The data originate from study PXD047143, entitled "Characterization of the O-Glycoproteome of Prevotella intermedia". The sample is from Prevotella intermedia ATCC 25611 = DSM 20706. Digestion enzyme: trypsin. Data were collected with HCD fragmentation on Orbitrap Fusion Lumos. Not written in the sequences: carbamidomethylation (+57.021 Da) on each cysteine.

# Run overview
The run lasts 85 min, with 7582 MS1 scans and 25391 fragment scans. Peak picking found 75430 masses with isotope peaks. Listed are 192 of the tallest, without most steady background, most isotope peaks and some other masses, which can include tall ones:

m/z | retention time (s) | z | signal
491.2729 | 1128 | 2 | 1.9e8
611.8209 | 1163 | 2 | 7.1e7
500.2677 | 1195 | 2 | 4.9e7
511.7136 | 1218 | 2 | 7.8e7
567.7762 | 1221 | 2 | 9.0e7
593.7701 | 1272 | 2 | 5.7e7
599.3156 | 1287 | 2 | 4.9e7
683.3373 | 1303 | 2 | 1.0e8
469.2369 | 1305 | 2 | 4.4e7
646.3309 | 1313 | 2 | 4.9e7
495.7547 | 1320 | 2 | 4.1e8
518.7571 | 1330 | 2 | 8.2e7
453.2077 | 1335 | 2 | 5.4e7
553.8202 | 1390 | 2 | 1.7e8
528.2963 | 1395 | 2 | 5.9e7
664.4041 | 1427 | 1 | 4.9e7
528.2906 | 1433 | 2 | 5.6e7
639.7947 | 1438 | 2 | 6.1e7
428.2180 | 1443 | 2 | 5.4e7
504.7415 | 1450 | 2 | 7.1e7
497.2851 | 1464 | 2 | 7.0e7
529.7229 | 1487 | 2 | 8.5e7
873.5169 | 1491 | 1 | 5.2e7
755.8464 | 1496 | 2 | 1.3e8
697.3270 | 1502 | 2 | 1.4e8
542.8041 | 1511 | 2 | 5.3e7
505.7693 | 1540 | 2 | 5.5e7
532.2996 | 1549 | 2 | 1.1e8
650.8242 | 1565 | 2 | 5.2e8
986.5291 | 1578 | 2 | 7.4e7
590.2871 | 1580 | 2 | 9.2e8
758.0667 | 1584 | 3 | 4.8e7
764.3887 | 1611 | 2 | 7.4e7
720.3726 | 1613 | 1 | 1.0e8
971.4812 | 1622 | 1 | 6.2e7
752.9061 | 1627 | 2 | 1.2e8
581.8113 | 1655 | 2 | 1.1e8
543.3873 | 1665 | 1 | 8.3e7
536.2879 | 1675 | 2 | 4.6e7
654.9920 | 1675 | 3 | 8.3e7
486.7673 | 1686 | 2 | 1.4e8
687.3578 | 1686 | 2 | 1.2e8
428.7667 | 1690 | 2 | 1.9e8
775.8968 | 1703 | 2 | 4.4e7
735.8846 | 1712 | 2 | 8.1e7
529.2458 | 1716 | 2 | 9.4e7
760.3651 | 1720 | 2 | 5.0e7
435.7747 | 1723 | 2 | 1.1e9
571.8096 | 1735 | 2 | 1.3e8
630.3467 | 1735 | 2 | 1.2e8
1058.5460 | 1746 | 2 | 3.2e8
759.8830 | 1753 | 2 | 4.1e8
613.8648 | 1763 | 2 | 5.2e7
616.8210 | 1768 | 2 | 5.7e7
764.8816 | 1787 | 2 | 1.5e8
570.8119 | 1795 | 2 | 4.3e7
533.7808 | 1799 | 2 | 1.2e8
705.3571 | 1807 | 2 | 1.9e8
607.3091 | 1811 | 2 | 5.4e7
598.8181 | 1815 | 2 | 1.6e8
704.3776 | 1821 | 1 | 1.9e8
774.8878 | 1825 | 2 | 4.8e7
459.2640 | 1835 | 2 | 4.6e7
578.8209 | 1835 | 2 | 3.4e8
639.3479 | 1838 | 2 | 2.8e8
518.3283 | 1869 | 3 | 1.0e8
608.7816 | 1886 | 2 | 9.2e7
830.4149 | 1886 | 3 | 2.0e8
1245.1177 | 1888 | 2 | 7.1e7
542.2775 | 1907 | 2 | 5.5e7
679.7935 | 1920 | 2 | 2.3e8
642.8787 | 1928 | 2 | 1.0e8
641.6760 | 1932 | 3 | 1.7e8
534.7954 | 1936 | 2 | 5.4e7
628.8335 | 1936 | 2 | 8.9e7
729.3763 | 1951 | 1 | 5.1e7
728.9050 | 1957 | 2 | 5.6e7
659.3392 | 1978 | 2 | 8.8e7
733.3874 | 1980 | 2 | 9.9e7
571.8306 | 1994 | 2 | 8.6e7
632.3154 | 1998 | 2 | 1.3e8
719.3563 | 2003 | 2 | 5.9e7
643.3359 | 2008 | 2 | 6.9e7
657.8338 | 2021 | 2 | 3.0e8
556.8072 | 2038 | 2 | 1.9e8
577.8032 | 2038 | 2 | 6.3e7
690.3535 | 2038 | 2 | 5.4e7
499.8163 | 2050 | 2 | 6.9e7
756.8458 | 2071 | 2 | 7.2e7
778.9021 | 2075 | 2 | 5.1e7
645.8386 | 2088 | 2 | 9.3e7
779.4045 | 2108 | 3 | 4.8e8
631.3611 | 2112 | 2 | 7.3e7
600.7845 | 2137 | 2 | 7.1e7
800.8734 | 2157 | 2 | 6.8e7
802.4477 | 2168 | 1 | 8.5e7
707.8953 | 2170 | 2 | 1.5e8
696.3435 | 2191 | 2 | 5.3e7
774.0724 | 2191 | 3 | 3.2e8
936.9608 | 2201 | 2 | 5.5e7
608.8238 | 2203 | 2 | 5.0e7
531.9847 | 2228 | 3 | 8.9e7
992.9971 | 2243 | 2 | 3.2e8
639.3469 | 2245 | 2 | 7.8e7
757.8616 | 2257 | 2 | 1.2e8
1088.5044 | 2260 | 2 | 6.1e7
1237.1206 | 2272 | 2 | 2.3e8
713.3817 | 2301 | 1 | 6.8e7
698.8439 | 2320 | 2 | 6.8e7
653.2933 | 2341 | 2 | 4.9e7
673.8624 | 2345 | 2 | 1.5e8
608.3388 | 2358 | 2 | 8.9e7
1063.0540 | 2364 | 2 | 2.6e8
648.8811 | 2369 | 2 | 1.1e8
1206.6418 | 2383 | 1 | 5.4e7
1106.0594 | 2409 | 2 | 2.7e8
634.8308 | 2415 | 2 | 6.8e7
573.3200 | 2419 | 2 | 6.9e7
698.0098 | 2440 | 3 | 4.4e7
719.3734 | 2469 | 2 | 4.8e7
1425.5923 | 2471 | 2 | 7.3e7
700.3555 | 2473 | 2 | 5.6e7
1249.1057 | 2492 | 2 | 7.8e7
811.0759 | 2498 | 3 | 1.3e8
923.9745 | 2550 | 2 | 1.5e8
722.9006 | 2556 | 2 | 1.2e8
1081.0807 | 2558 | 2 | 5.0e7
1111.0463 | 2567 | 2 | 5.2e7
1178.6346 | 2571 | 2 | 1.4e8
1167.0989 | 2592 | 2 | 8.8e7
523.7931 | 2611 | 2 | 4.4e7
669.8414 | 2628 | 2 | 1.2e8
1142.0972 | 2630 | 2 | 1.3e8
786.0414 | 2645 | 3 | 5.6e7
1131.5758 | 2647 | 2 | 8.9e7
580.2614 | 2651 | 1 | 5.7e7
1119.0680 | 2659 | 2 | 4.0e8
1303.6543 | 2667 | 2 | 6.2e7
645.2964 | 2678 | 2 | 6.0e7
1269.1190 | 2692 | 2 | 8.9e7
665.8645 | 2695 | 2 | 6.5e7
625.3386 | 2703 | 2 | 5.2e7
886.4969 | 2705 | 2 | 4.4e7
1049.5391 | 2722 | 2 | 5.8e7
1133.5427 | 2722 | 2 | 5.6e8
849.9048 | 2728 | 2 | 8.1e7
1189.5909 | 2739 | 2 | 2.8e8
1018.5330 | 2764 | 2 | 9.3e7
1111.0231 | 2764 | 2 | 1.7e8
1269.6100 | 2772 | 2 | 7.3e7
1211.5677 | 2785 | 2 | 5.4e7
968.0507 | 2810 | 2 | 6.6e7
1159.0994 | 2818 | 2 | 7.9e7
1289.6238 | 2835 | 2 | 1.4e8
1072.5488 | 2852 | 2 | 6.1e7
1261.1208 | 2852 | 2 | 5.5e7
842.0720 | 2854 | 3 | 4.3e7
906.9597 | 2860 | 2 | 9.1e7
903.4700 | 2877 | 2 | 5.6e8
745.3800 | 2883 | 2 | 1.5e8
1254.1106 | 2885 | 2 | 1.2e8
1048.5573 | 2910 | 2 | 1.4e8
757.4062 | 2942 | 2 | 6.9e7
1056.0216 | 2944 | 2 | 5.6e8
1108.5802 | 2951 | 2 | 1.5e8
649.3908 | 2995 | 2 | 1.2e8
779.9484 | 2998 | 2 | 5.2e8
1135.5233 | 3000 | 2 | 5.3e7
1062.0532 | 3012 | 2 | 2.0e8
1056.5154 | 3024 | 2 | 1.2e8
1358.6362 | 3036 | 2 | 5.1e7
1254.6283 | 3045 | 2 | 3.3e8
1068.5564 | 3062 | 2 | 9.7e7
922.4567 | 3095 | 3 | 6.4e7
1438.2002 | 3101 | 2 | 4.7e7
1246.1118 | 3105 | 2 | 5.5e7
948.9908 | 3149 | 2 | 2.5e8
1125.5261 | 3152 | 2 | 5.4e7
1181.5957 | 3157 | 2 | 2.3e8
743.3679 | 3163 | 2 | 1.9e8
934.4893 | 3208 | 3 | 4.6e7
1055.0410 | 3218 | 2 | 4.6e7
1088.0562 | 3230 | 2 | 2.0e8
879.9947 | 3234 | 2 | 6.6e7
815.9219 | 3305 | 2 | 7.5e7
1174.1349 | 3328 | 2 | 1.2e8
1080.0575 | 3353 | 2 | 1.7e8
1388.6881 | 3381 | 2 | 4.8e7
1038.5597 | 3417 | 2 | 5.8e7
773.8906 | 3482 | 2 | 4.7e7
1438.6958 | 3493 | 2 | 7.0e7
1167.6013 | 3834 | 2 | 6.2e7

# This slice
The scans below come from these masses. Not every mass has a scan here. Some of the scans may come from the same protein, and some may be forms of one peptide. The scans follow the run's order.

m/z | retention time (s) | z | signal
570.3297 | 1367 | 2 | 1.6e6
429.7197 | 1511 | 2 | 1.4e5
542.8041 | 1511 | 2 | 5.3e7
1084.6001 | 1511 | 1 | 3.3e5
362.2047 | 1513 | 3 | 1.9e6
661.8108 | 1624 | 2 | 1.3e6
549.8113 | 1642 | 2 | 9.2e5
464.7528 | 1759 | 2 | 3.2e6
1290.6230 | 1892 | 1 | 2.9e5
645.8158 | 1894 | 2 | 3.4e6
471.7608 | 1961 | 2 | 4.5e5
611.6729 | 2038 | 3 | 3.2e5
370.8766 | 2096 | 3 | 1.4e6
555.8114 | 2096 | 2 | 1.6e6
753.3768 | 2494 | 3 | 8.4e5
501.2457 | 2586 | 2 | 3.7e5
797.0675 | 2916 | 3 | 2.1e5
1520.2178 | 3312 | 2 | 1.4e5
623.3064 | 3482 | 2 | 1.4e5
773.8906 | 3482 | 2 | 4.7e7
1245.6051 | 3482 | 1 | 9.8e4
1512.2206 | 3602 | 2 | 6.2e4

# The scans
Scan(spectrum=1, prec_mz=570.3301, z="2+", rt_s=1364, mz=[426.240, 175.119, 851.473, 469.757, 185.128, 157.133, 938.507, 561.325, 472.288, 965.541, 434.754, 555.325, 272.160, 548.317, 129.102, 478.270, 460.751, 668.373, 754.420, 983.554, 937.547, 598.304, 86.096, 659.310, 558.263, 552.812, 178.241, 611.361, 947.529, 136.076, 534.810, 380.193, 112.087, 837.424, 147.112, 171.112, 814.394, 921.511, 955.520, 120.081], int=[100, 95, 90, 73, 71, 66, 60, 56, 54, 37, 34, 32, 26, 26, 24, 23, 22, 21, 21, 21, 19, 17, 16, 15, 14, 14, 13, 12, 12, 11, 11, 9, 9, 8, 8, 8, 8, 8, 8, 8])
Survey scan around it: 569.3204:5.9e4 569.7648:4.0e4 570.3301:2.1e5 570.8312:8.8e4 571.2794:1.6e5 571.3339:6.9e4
Putative IDs:
1. ALSPE(me)RPVTR: 0.90
Protein: Pyruvate:ferredoxin (Flavodoxin) oxidoreductase (nifJ, A0A2D3L4L9)
Peak labels: y1 at 175.119, y4 at 472.288, y7²⁺ at 434.754, y8²⁺ at 478.270, y9²⁺ at 534.810, b2 at 185.128, b3 at 272.160, b6 at 668.373, b9 at 965.541, y5-NH3 at 611.361, y6-NH3 at 754.420, y7-NH3 at 851.473, y7-NH3²⁺ at 426.240, y8-NH3 at 938.507, y8-NH3²⁺ at 469.757, b9-H2O at 947.529, a2 at 157.133, a9 at 937.547, precursor-H2O²⁺ at 561.325, L/I immonium at 86.096, R-NH3 immonium at 112.087

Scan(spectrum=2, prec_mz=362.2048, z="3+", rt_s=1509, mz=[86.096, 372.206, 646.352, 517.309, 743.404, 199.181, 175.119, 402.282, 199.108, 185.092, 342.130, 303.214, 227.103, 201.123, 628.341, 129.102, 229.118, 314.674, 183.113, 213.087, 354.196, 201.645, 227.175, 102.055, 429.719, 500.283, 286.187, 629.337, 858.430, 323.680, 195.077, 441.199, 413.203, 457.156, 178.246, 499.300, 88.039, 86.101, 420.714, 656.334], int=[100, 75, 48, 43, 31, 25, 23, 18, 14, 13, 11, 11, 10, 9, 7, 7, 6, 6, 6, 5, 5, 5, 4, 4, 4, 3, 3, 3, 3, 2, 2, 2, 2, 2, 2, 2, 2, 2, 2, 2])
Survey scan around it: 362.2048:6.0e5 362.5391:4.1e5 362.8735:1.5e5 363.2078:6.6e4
Putative IDs:
1. LLDPEDVKR: 0.99
Protein: Pyruvate:ferredoxin (Flavodoxin) oxidoreductase (nifJ, A0A2D3L4L9)
Peak labels: y1 at 175.119, y2 at 303.214, y3 at 402.282, y3²⁺ at 201.645, y4 at 517.309, y5 at 646.352, y5²⁺ at 323.680, y6 at 743.404, y6²⁺ at 372.206, y7 at 858.430, y7²⁺ at 429.719, b2 at 227.175, y2-NH3 at 286.187, y4-H2O at 499.300, y4-NH3 at 500.283, y5-H2O at 628.341, y5-H2O²⁺ at 314.674, y7-H2O²⁺ at 420.714, a2 at 199.181, internal DP-CO at 185.092, internal PE-CO at 199.108, internal LD-CO at 201.123, internal DP at 213.087, internal PE at 227.103, internal LD at 229.118, internal DPE at 342.130, internal PEDV at 441.199, internal DPED at 457.156, L/I immonium at 86.096, D immonium at 88.039, E immonium at 102.055

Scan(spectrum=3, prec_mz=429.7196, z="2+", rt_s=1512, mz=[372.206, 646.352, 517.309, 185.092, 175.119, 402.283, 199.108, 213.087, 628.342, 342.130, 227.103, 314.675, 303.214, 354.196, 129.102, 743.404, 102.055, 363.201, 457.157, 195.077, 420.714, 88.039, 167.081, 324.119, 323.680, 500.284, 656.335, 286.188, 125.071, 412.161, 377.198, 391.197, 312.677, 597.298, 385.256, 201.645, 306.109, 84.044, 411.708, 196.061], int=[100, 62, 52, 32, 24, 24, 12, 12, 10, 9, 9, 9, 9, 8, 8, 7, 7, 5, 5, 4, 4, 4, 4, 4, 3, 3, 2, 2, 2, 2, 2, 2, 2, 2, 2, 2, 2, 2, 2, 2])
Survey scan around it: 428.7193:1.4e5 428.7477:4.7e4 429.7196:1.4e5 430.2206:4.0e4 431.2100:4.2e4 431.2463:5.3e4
Compared with scan 2, this peptide measures about 226.17 Da lighter. Recurring here: that scan's y1, y2, y3, y4, y5, y5²⁺, y6 and y6²⁺.
Putative IDs:
1. DPEDVKR: 0.99
Protein: Pyruvate:ferredoxin (Flavodoxin) oxidoreductase (nifJ, A0A2D3L4L9)
Peak labels: y1 at 175.119, y2 at 303.214, y3 at 402.283, y4 at 517.309, y5 at 646.352, y5²⁺ at 323.680, y6 at 743.404, y6²⁺ at 372.206, b2 at 213.087, b3 at 342.130, b4 at 457.157, y2-NH3 at 286.188, y3-NH3 at 385.256, y4-NH3 at 500.284, y5-H2O at 628.342, y5-H2O²⁺ at 314.675, y6-H2O²⁺ at 363.201, b2-H2O at 195.077, b3-H2O at 324.119, a1 at 88.039, a2 at 185.092, precursor-H2O²⁺ at 420.714, internal PE-CO at 199.108, internal PE at 227.103, E-H2O immonium at 84.044, E immonium at 102.055

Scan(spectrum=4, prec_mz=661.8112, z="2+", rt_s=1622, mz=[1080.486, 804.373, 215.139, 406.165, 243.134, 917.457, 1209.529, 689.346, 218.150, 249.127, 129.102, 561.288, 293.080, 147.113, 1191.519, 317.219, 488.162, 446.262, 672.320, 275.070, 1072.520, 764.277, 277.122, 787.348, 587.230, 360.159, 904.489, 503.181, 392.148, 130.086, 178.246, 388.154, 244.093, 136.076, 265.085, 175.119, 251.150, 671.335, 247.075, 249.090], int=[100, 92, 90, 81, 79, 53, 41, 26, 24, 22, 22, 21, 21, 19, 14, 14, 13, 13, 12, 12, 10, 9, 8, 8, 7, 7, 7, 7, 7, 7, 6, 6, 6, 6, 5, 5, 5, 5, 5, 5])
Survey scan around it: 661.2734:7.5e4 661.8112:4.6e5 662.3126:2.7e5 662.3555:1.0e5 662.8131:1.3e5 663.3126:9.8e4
Putative IDs:
1. IEM(diox)IDQDEVAK: 0.90
Protein: Pyruvate:ferredoxin (Flavodoxin) oxidoreductase (nifJ, A0A2D3L4L9)
Peak labels: y1 at 147.113, y2 at 218.150, y3 at 317.219, y4 at 446.262, y5 at 561.288, y6 at 689.346, y7 at 804.373, y8 at 917.457, y9 at 1080.486, y10 at 1209.529, b2 at 243.134, b3 at 406.165, y1-H2O at 129.102, y1-NH3 at 130.086, y6-H2O at 671.335, y6-NH3 at 672.320, y7-NH3 at 787.348, y10-H2O at 1191.519, b3-H2O at 388.154, a2 at 215.139, internal DQ at 244.093, internal M(diox)I-CO at 249.127, internal EM(diox)-CO at 265.085, internal EM(diox)-H2O at 275.070, internal M(diox)I at 277.122, internal EM(diox) at 293.080, internal M(diox)ID at 392.148, internal DQDE at 488.162

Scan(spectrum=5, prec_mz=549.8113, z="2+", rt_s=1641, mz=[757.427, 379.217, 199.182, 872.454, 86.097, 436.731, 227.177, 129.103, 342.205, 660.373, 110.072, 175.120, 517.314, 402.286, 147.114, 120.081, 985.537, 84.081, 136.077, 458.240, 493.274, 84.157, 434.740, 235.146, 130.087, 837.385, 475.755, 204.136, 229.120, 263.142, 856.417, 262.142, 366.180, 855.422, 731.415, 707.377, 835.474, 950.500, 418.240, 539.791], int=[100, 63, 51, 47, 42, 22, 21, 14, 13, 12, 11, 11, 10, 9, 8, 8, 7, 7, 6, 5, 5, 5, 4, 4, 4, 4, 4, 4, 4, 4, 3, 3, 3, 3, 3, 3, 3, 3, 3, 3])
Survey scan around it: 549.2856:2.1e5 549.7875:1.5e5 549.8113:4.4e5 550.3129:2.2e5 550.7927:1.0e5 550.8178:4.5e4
Relative to scan 2, this peptide measures about 14.02 Da heavier. Shared peaks include that scan's b2, y1, y3 and y4. Moved by the same mass, divided by the ion's charge: scan 2's y5 to 660.373, y6 to 757.427, y6²⁺ to 379.217, y7 to 872.454, y7²⁺ to 436.731.
Putative IDs:
1. LLDPE(me)DVKR: 0.90
Protein: Pyruvate:ferredoxin (Flavodoxin) oxidoreductase (nifJ, A0A2D3L4L9)
Peak labels: y1 at 175.120, y3 at 402.286, y4 at 517.314, y5 at 660.373, y6 at 757.427, y6²⁺ at 379.217, y7 at 872.454, y7²⁺ at 436.731, y8 at 985.537, y8²⁺ at 493.274, b2 at 227.177, b3 at 342.205, y7-NH3 at 855.422, a2 at 199.182, internal LD at 229.120, K-NH3 immonium at 84.081, L/I immonium at 86.097

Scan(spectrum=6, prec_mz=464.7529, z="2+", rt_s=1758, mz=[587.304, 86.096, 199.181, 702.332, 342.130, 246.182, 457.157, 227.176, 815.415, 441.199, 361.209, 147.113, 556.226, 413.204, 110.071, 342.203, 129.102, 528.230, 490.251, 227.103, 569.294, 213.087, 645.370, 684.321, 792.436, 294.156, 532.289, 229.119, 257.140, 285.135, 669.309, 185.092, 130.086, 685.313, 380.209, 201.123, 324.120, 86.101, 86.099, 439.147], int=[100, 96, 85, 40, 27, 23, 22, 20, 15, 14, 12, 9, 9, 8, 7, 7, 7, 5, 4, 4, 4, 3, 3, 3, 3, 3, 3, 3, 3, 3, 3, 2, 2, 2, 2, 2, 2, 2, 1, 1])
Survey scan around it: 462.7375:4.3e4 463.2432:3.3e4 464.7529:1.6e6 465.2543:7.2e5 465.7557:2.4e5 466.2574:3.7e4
Against scan 2, this peptide measures about 156.10 Da lighter. Shared peaks include that scan's b2. Shifted by that mass: scan 2's y2 to 147.113 (y1 here), y3 to 246.182 (y2 here), y4 to 361.209 (y3 here), y5 to 490.251 (y4 here), y6 to 587.304 (y5 here).
Putative IDs:
1. LLDPEDVK: 0.99
Protein: Pyruvate:ferredoxin (Flavodoxin) oxidoreductase (nifJ, A0A2D3L4L9)
Peak labels: y1 at 147.113, y2 at 246.182, y3 at 361.209, y4 at 490.251, y5 at 587.304, y5²⁺ at 294.156, y6 at 702.332, y7 at 815.415, b2 at 227.176, b3 at 342.203, y1-H2O at 129.102, y1-NH3 at 130.086, y5-H2O at 569.294, y6-H2O at 684.321, a2 at 199.181, internal DP-CO at 185.092, internal LD-CO at 201.123, internal DP at 213.087, internal PE at 227.103, internal LD at 229.119, internal DPE-H2O at 324.120, internal DPE at 342.130, internal PEDV at 441.199, internal DPED at 457.157, L/I immonium at 86.096

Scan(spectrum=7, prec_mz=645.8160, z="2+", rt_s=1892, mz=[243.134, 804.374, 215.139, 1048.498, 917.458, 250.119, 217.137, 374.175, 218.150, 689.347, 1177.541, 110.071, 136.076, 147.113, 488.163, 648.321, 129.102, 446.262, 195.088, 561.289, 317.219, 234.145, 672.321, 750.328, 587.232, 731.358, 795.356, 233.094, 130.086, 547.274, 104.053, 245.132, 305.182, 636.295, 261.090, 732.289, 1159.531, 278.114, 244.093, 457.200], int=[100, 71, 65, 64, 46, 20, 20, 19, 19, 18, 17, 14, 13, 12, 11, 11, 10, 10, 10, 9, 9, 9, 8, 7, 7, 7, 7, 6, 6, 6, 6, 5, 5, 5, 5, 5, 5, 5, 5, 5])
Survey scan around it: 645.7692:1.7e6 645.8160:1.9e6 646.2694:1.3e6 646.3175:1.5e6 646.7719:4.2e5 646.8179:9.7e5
Compared with scan 4, this peptide measures about 31.99 Da lighter. Shared peaks include scan 4's y1, y2, y3, y4, y5, y6, y7 and y8. Moved by the same mass: that scan's b3 to 374.175, y9 to 1048.498, y10 to 1177.541.
Putative IDs:
1. IEMIDQDEVAK: 0.99
Protein: Pyruvate:ferredoxin (Flavodoxin) oxidoreductase (nifJ, A0A2D3L4L9)
Peak labels: y1 at 147.113, y2 at 218.150, y3 at 317.219, y4 at 446.262, y5 at 561.289, y6 at 689.347, y7 at 804.374, y8 at 917.458, y9 at 1048.498, y10 at 1177.541, b2 at 243.134, b3 at 374.175, y1-H2O at 129.102, y1-NH3 at 130.086, y6-NH3 at 672.321, y10-H2O at 1159.531, a2 at 215.139, internal MI-CO at 217.137, internal EM-CO at 233.094, internal DQ at 244.093, internal MI at 245.132, internal EM at 261.090, internal DQDE at 488.163, M immonium at 104.053

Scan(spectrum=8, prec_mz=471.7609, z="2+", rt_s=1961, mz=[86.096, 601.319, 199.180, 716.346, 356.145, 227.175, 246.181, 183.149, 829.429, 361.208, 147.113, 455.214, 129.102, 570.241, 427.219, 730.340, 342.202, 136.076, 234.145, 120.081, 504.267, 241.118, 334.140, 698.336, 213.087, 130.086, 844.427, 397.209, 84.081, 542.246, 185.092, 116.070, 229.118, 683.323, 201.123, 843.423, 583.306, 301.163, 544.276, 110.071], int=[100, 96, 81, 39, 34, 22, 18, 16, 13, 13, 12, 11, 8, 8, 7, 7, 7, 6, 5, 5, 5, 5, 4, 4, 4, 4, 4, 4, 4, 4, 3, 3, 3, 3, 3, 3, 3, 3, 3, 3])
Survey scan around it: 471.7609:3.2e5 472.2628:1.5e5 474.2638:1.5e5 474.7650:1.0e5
Compared with scan 6, this peptide measures about 14.02 Da heavier. Shared peaks include that scan's b2, b3, y1, y2 and y3. Moved by the same mass, divided by the ion's charge: that scan's y4 to 504.267, y5 to 601.319, y5²⁺ to 301.163, y6 to 716.346, y7 to 829.429.
Putative IDs:
1. LLDPE(me)DVK: 0.90
Protein: Pyruvate:ferredoxin (Flavodoxin) oxidoreductase (nifJ, A0A2D3L4L9)
Peak labels: y1 at 147.113, y2 at 246.181, y3 at 361.208, y4 at 504.267, y5 at 601.319, y5²⁺ at 301.163, y6 at 716.346, y7 at 829.429, b2 at 227.175, b3 at 342.202, y1-H2O at 129.102, y1-NH3 at 130.086, y5-H2O at 583.306, y6-H2O at 698.336, a2 at 199.180, internal DP-CO at 185.092, internal LD-CO at 201.123, internal DP at 213.087, internal LD at 229.118, internal PE(me) at 241.118, internal DPE(me) at 356.145, internal PE(me)DV at 455.214, K-NH3 immonium at 84.081, L/I immonium at 86.096

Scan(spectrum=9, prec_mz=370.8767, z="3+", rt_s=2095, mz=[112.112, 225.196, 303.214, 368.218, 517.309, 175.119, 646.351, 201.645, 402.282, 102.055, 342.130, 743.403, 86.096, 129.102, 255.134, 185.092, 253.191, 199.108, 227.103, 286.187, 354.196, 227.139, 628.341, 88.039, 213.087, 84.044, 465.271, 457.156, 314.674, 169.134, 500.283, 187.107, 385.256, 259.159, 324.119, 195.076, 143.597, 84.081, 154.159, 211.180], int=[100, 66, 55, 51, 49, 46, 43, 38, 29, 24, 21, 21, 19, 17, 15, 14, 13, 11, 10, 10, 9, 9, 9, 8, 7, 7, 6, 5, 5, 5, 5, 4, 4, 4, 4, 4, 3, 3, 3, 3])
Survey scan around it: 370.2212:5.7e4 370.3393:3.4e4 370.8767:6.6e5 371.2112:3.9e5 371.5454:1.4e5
Against scan 2, this peptide measures about 26.02 Da heavier. Shared peaks include that scan's y1, y2, y3, y3²⁺, y4, y5 and y6. Moved by the same mass: that scan's b2 to 253.191.
Putative IDs:
1. (+26)-LLDPEDVKR: 0.90
Protein: Pyruvate:ferredoxin (Flavodoxin) oxidoreductase (nifJ, A0A2D3L4L9)
Peak labels: y1 at 175.119, y2 at 303.214, y3 at 402.282, y3²⁺ at 201.645, y4 at 517.309, y4²⁺ at 259.159, y5 at 646.351, y6 at 743.403, b2 at 253.191, b3 at 368.218, b4 at 465.271, y2-NH3 at 286.187, y2-NH3²⁺ at 143.597, y3-NH3 at 385.256, y4-NH3 at 500.283, y5-H2O at 628.341, y5-H2O²⁺ at 314.674, a1 at 112.112, a2 at 225.196, internal DP-CO at 185.092, internal PE-CO at 199.108, internal DP at 213.087, internal PE at 227.103, internal DPE-H2O at 324.119, internal DPE at 342.130, internal DPED at 457.156, E-H2O immonium at 84.044, K-NH3 immonium at 84.081, L/I immonium at 86.096, D immonium at 88.039, E immonium at 102.055

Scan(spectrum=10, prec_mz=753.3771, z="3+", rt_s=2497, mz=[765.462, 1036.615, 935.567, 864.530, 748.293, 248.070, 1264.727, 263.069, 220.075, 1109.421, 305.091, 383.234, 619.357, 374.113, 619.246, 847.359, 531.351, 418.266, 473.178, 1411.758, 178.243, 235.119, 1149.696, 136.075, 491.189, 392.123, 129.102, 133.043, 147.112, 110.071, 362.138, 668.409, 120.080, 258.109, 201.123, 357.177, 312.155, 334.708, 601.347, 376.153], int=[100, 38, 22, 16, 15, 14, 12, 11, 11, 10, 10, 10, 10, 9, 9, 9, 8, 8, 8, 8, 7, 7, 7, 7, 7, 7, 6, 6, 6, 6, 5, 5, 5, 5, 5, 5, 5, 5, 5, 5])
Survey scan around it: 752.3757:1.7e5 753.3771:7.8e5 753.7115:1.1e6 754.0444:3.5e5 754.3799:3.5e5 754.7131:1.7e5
Putative IDs:
1. CSGSVQEVM(ox)DLTAVPHLASLK: 0.99
Protein: Pyruvate:ferredoxin (Flavodoxin) oxidoreductase (nifJ, A0A2D3L4L9)
Peak labels: y1 at 147.112, y4 at 418.266, y5 at 531.351, y6 at 668.409, y6²⁺ at 334.708, y7 at 765.462, y7²⁺ at 383.234, y8 at 864.530, y9 at 935.567, y10 at 1036.615, y11 at 1149.696, y12 at 1264.727, y13 at 1411.758, b2 at 248.070, b3 at 305.091, b4 at 392.123, b5 at 491.189, b6 at 619.246, b7 at 748.293, b8 at 847.359, b10 at 1109.421, y1-H2O at 129.102, y4-NH3²⁺ at 201.123, b4-H2O at 374.113, b5-H2O at 473.178, a1 at 133.043, a2 at 220.075, internal PH at 235.119, internal QE at 258.109, internal M(ox)D at 263.069, internal VQE at 357.177, internal VM(ox)D at 362.138, internal EVM(ox) at 376.153, internal PHLASL at 619.357, H immonium at 110.071

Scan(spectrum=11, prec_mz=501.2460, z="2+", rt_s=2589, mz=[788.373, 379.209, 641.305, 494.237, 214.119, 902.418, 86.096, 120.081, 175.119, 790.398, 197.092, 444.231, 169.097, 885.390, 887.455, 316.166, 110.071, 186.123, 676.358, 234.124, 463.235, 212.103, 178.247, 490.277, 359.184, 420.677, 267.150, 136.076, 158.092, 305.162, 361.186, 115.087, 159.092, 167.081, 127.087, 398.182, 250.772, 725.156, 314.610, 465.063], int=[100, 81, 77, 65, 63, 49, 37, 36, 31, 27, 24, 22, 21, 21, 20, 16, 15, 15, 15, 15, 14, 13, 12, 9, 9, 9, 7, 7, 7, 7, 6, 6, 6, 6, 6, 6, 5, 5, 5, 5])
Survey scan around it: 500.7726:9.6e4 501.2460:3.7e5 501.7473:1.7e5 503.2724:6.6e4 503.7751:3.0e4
Putative IDs:
1. VNFFDGFR: 0.99
Protein: Pyruvate:ferredoxin (Flavodoxin) oxidoreductase (nifJ, A0A2D3L4L9)
Peak labels: y1 at 175.119, y3 at 379.209, y4 at 494.237, y5 at 641.305, y6 at 788.373, y7 at 902.418, b2 at 214.119, b3 at 361.186, y1-NH3 at 158.092, y2-NH3 at 305.162, y7-NH3 at 885.390, b2-NH3 at 197.092, a2 at 186.123, F immonium at 120.081

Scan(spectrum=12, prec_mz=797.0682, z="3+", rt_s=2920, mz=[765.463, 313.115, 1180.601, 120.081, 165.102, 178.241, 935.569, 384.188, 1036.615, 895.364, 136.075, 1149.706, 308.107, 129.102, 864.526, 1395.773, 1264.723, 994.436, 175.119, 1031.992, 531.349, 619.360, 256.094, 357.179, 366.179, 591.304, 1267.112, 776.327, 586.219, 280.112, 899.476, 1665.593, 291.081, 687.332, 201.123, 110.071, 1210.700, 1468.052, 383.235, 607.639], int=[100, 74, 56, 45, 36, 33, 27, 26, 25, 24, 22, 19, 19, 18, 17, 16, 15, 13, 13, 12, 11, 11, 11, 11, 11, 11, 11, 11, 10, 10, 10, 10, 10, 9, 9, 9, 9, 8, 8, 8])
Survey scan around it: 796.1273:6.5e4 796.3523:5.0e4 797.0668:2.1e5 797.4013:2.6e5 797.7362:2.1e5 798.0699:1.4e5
Compared with scan 10, the neutral mass is about 131.07 Da heavier. Shared peaks include that scan's y5, y7, y7²⁺, y8, y9, y10, y11 and y12.
Putative IDs:
1. FCSGSVQEVMDLTAVPHLASLK: 0.90
Protein: Pyruvate:ferredoxin (Flavodoxin) oxidoreductase (nifJ, A0A2D3L4L9)
Peak labels: y5 at 531.349, y7 at 765.463, y7²⁺ at 383.235, y8 at 864.526, y9 at 935.569, y10 at 1036.615, y11 at 1149.706, y12 at 1264.723, y13 at 1395.773, b2 at 308.107, b8 at 895.364, b9 at 994.436, y1-H2O at 129.102, y4-NH3²⁺ at 201.123, a2 at 280.112, internal VQE at 357.179, internal PHLASL at 619.360, H immonium at 110.071, F immonium at 120.081

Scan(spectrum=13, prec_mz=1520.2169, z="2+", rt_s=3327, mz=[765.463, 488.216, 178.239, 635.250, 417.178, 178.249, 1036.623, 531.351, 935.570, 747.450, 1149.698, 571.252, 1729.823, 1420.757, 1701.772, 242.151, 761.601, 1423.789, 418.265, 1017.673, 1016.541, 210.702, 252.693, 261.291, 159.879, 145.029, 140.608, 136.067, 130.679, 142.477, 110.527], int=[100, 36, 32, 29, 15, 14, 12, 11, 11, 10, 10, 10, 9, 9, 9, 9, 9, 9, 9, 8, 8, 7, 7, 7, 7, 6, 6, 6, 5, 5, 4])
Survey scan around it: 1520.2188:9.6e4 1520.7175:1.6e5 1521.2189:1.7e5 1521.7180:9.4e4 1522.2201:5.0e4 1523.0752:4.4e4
Relative to scan 10, the neutral mass is about 781.31 Da heavier. Shared peaks include scan 10's y4, y5, y7, y9, y10 and y11.
Putative IDs:
1. (pyro)-QTGFAM(ox)FCSGSVQEVM(ox)DLTAVPHLASLK: 0.90
Protein: Pyruvate:ferredoxin (Flavodoxin) oxidoreductase (nifJ, A0A2D3L4L9)
Peak labels: y4 at 418.265, y5 at 531.351, y7 at 765.463, y9 at 935.570, y10 at 1036.623, y11 at 1149.698, b4 at 417.178, b5 at 488.216, b6 at 635.250, y7-H2O at 747.450, b6-CH4SO at 571.252

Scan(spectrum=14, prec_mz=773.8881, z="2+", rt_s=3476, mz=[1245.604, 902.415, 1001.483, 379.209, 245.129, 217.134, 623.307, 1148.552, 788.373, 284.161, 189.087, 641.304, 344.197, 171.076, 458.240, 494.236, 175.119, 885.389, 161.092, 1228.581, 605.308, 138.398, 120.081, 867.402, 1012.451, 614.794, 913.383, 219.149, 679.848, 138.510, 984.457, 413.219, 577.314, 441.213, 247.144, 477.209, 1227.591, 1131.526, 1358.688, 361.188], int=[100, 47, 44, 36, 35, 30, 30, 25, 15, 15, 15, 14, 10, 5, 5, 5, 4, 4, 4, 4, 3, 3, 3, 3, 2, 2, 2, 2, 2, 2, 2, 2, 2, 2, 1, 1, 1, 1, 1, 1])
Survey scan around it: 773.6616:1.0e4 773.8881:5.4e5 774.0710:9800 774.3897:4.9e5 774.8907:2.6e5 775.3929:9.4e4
Relative to scan 11, this peptide measures about 545.28 Da heavier. Shared peaks include that scan's y1, y3, y4, y5, y6 and y7.
Putative IDs:
1. TSIPFVNFFDGFR: 0.99
Protein: Pyruvate:ferredoxin (Flavodoxin) oxidoreductase (nifJ, A0A2D3L4L9)
Peak labels: y1 at 175.119, y3 at 379.209, y4 at 494.236, y5 at 641.304, y6 at 788.373, y7 at 902.415, y8 at 1001.483, y9 at 1148.552, y10 at 1245.604, y10²⁺ at 623.307, y11 at 1358.688, y11²⁺ at 679.848, b2 at 189.087, y4-NH3 at 477.209, y7-NH3 at 885.389, y8-NH3 at 984.457, y9-NH3 at 1131.526, y10-H2O at 1227.591, y10-NH3 at 1228.581, y10-NH3²⁺ at 614.794, b2-H2O at 171.076, b3-H2O at 284.161, a2 at 161.092, internal PF-CO at 217.134, internal FV-CO at 219.149, internal PF at 245.129, internal FV at 247.144, internal PFV at 344.197, internal FVN at 361.188, internal PFVN at 458.240, internal PFVNF at 605.308, F immonium at 120.081

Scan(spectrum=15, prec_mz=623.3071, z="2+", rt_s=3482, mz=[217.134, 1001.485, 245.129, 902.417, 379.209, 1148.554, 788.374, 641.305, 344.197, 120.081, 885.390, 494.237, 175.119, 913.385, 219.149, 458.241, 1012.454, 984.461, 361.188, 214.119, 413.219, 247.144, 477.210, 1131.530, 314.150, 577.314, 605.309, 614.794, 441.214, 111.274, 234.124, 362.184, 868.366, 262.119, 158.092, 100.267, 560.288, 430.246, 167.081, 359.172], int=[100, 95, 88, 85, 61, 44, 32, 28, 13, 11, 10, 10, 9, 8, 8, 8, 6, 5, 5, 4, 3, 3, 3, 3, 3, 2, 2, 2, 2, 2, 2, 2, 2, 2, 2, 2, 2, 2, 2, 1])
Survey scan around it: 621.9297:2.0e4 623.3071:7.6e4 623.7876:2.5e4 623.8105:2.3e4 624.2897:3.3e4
Compared with scan 11, the neutral mass is about 244.12 Da heavier. Shared peaks include scan 11's y1, y3, y4, y5, y6 and y7. Moved by the same mass: that scan's b2 to 458.241 (b4 here), b3 to 605.309 (b5 here).
Putative IDs:
1. PFVNFFDGFR: 0.99
Protein: Pyruvate:ferredoxin (Flavodoxin) oxidoreductase (nifJ, A0A2D3L4L9)
Peak labels: y1 at 175.119, y3 at 379.209, y4 at 494.237, y5 at 641.305, y6 at 788.374, y7 at 902.417, y8 at 1001.485, y9 at 1148.554, b2 at 245.129, b3 at 344.197, b4 at 458.241, b5 at 605.309, y1-NH3 at 158.092, y3-NH3 at 362.184, y4-NH3 at 477.210, y7-NH3 at 885.390, y8-NH3 at 984.461, y9-NH3 at 1131.530, b4-NH3 at 441.214, a2 at 217.134, a4 at 430.246, a5 at 577.314, precursor-NH3²⁺ at 614.794, internal VN at 214.119, internal FV-CO at 219.149, internal NF-CO at 234.124, internal FV at 247.144, internal NF at 262.119, internal FVN at 361.188, F immonium at 120.081

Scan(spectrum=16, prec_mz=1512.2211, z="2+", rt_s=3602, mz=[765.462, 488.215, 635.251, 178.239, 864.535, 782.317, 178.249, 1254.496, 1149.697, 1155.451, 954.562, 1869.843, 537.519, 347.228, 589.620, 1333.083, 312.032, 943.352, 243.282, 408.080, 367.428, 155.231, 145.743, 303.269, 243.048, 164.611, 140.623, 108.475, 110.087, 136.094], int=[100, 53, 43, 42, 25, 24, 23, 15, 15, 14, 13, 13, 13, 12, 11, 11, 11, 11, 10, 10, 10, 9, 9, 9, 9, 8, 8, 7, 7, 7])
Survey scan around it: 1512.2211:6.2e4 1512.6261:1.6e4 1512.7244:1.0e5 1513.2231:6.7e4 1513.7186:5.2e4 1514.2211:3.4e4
Relative to scan 13, this peptide measures about 15.99 Da lighter. Recurring here: scan 13's b5, b6, y7 and y11.
Putative IDs:
1. (pyro)-QTGFAM(ox)FCSGSVQEVMDLTAVPHLASLK: 0.90
Protein: Pyruvate:ferredoxin (Flavodoxin) oxidoreductase (nifJ, A0A2D3L4L9)
Peak labels: y3 at 347.228, y7 at 765.462, y8 at 864.535, y11 at 1149.697, b5 at 488.215, b6 at 635.251, b7 at 782.317, b12-H2O at 1254.496

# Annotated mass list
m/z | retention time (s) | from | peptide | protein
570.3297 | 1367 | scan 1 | ALSPE(me)RPVTR | nifJ
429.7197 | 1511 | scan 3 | DPEDVKR | nifJ
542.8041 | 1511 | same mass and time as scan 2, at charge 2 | LLDPEDVKR | nifJ
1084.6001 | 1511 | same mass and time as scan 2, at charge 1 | LLDPEDVKR | nifJ
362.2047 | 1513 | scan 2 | LLDPEDVKR | nifJ
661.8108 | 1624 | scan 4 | IEM(diox)IDQDEVAK | nifJ
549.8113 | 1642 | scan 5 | LLDPE(me)DVKR | nifJ
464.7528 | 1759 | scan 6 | LLDPEDVK | nifJ
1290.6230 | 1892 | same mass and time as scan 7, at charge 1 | IEMIDQDEVAK | nifJ
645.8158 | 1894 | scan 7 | IEMIDQDEVAK | nifJ
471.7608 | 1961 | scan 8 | LLDPE(me)DVK | nifJ
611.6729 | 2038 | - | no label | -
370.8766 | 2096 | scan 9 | (+26)-LLDPEDVKR | nifJ
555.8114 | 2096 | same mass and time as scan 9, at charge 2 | (+26)-LLDPEDVKR | nifJ
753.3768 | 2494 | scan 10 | CSGSVQEVM(ox)DLTAVPHLASLK | nifJ
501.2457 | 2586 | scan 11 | VNFFDGFR | nifJ
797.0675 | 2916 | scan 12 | FCSGSVQEVMDLTAVPHLASLK | nifJ
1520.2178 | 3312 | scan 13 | (pyro)-QTGFAM(ox)FCSGSVQEVM(ox)DLTAVPHLASLK | nifJ
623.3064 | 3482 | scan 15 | PFVNFFDGFR | nifJ
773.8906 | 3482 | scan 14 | TSIPFVNFFDGFR | nifJ
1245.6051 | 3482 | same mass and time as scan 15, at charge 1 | PFVNFFDGFR | nifJ
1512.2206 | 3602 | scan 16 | (pyro)-QTGFAM(ox)FCSGSVQEVMDLTAVPHLASLK | nifJ

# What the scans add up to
- Scans 1, 2, 3, 4, 5, 6, 7, 8, 9, 10, 11, 12, 13, 14, 15 and 16: 11 peptides of Pyruvate:ferredoxin (Flavodoxin) oxidoreductase (nifJ, A0A2D3L4L9). These scans cover residues 137-177, 185-204 and 209-218 of its 1188 residues.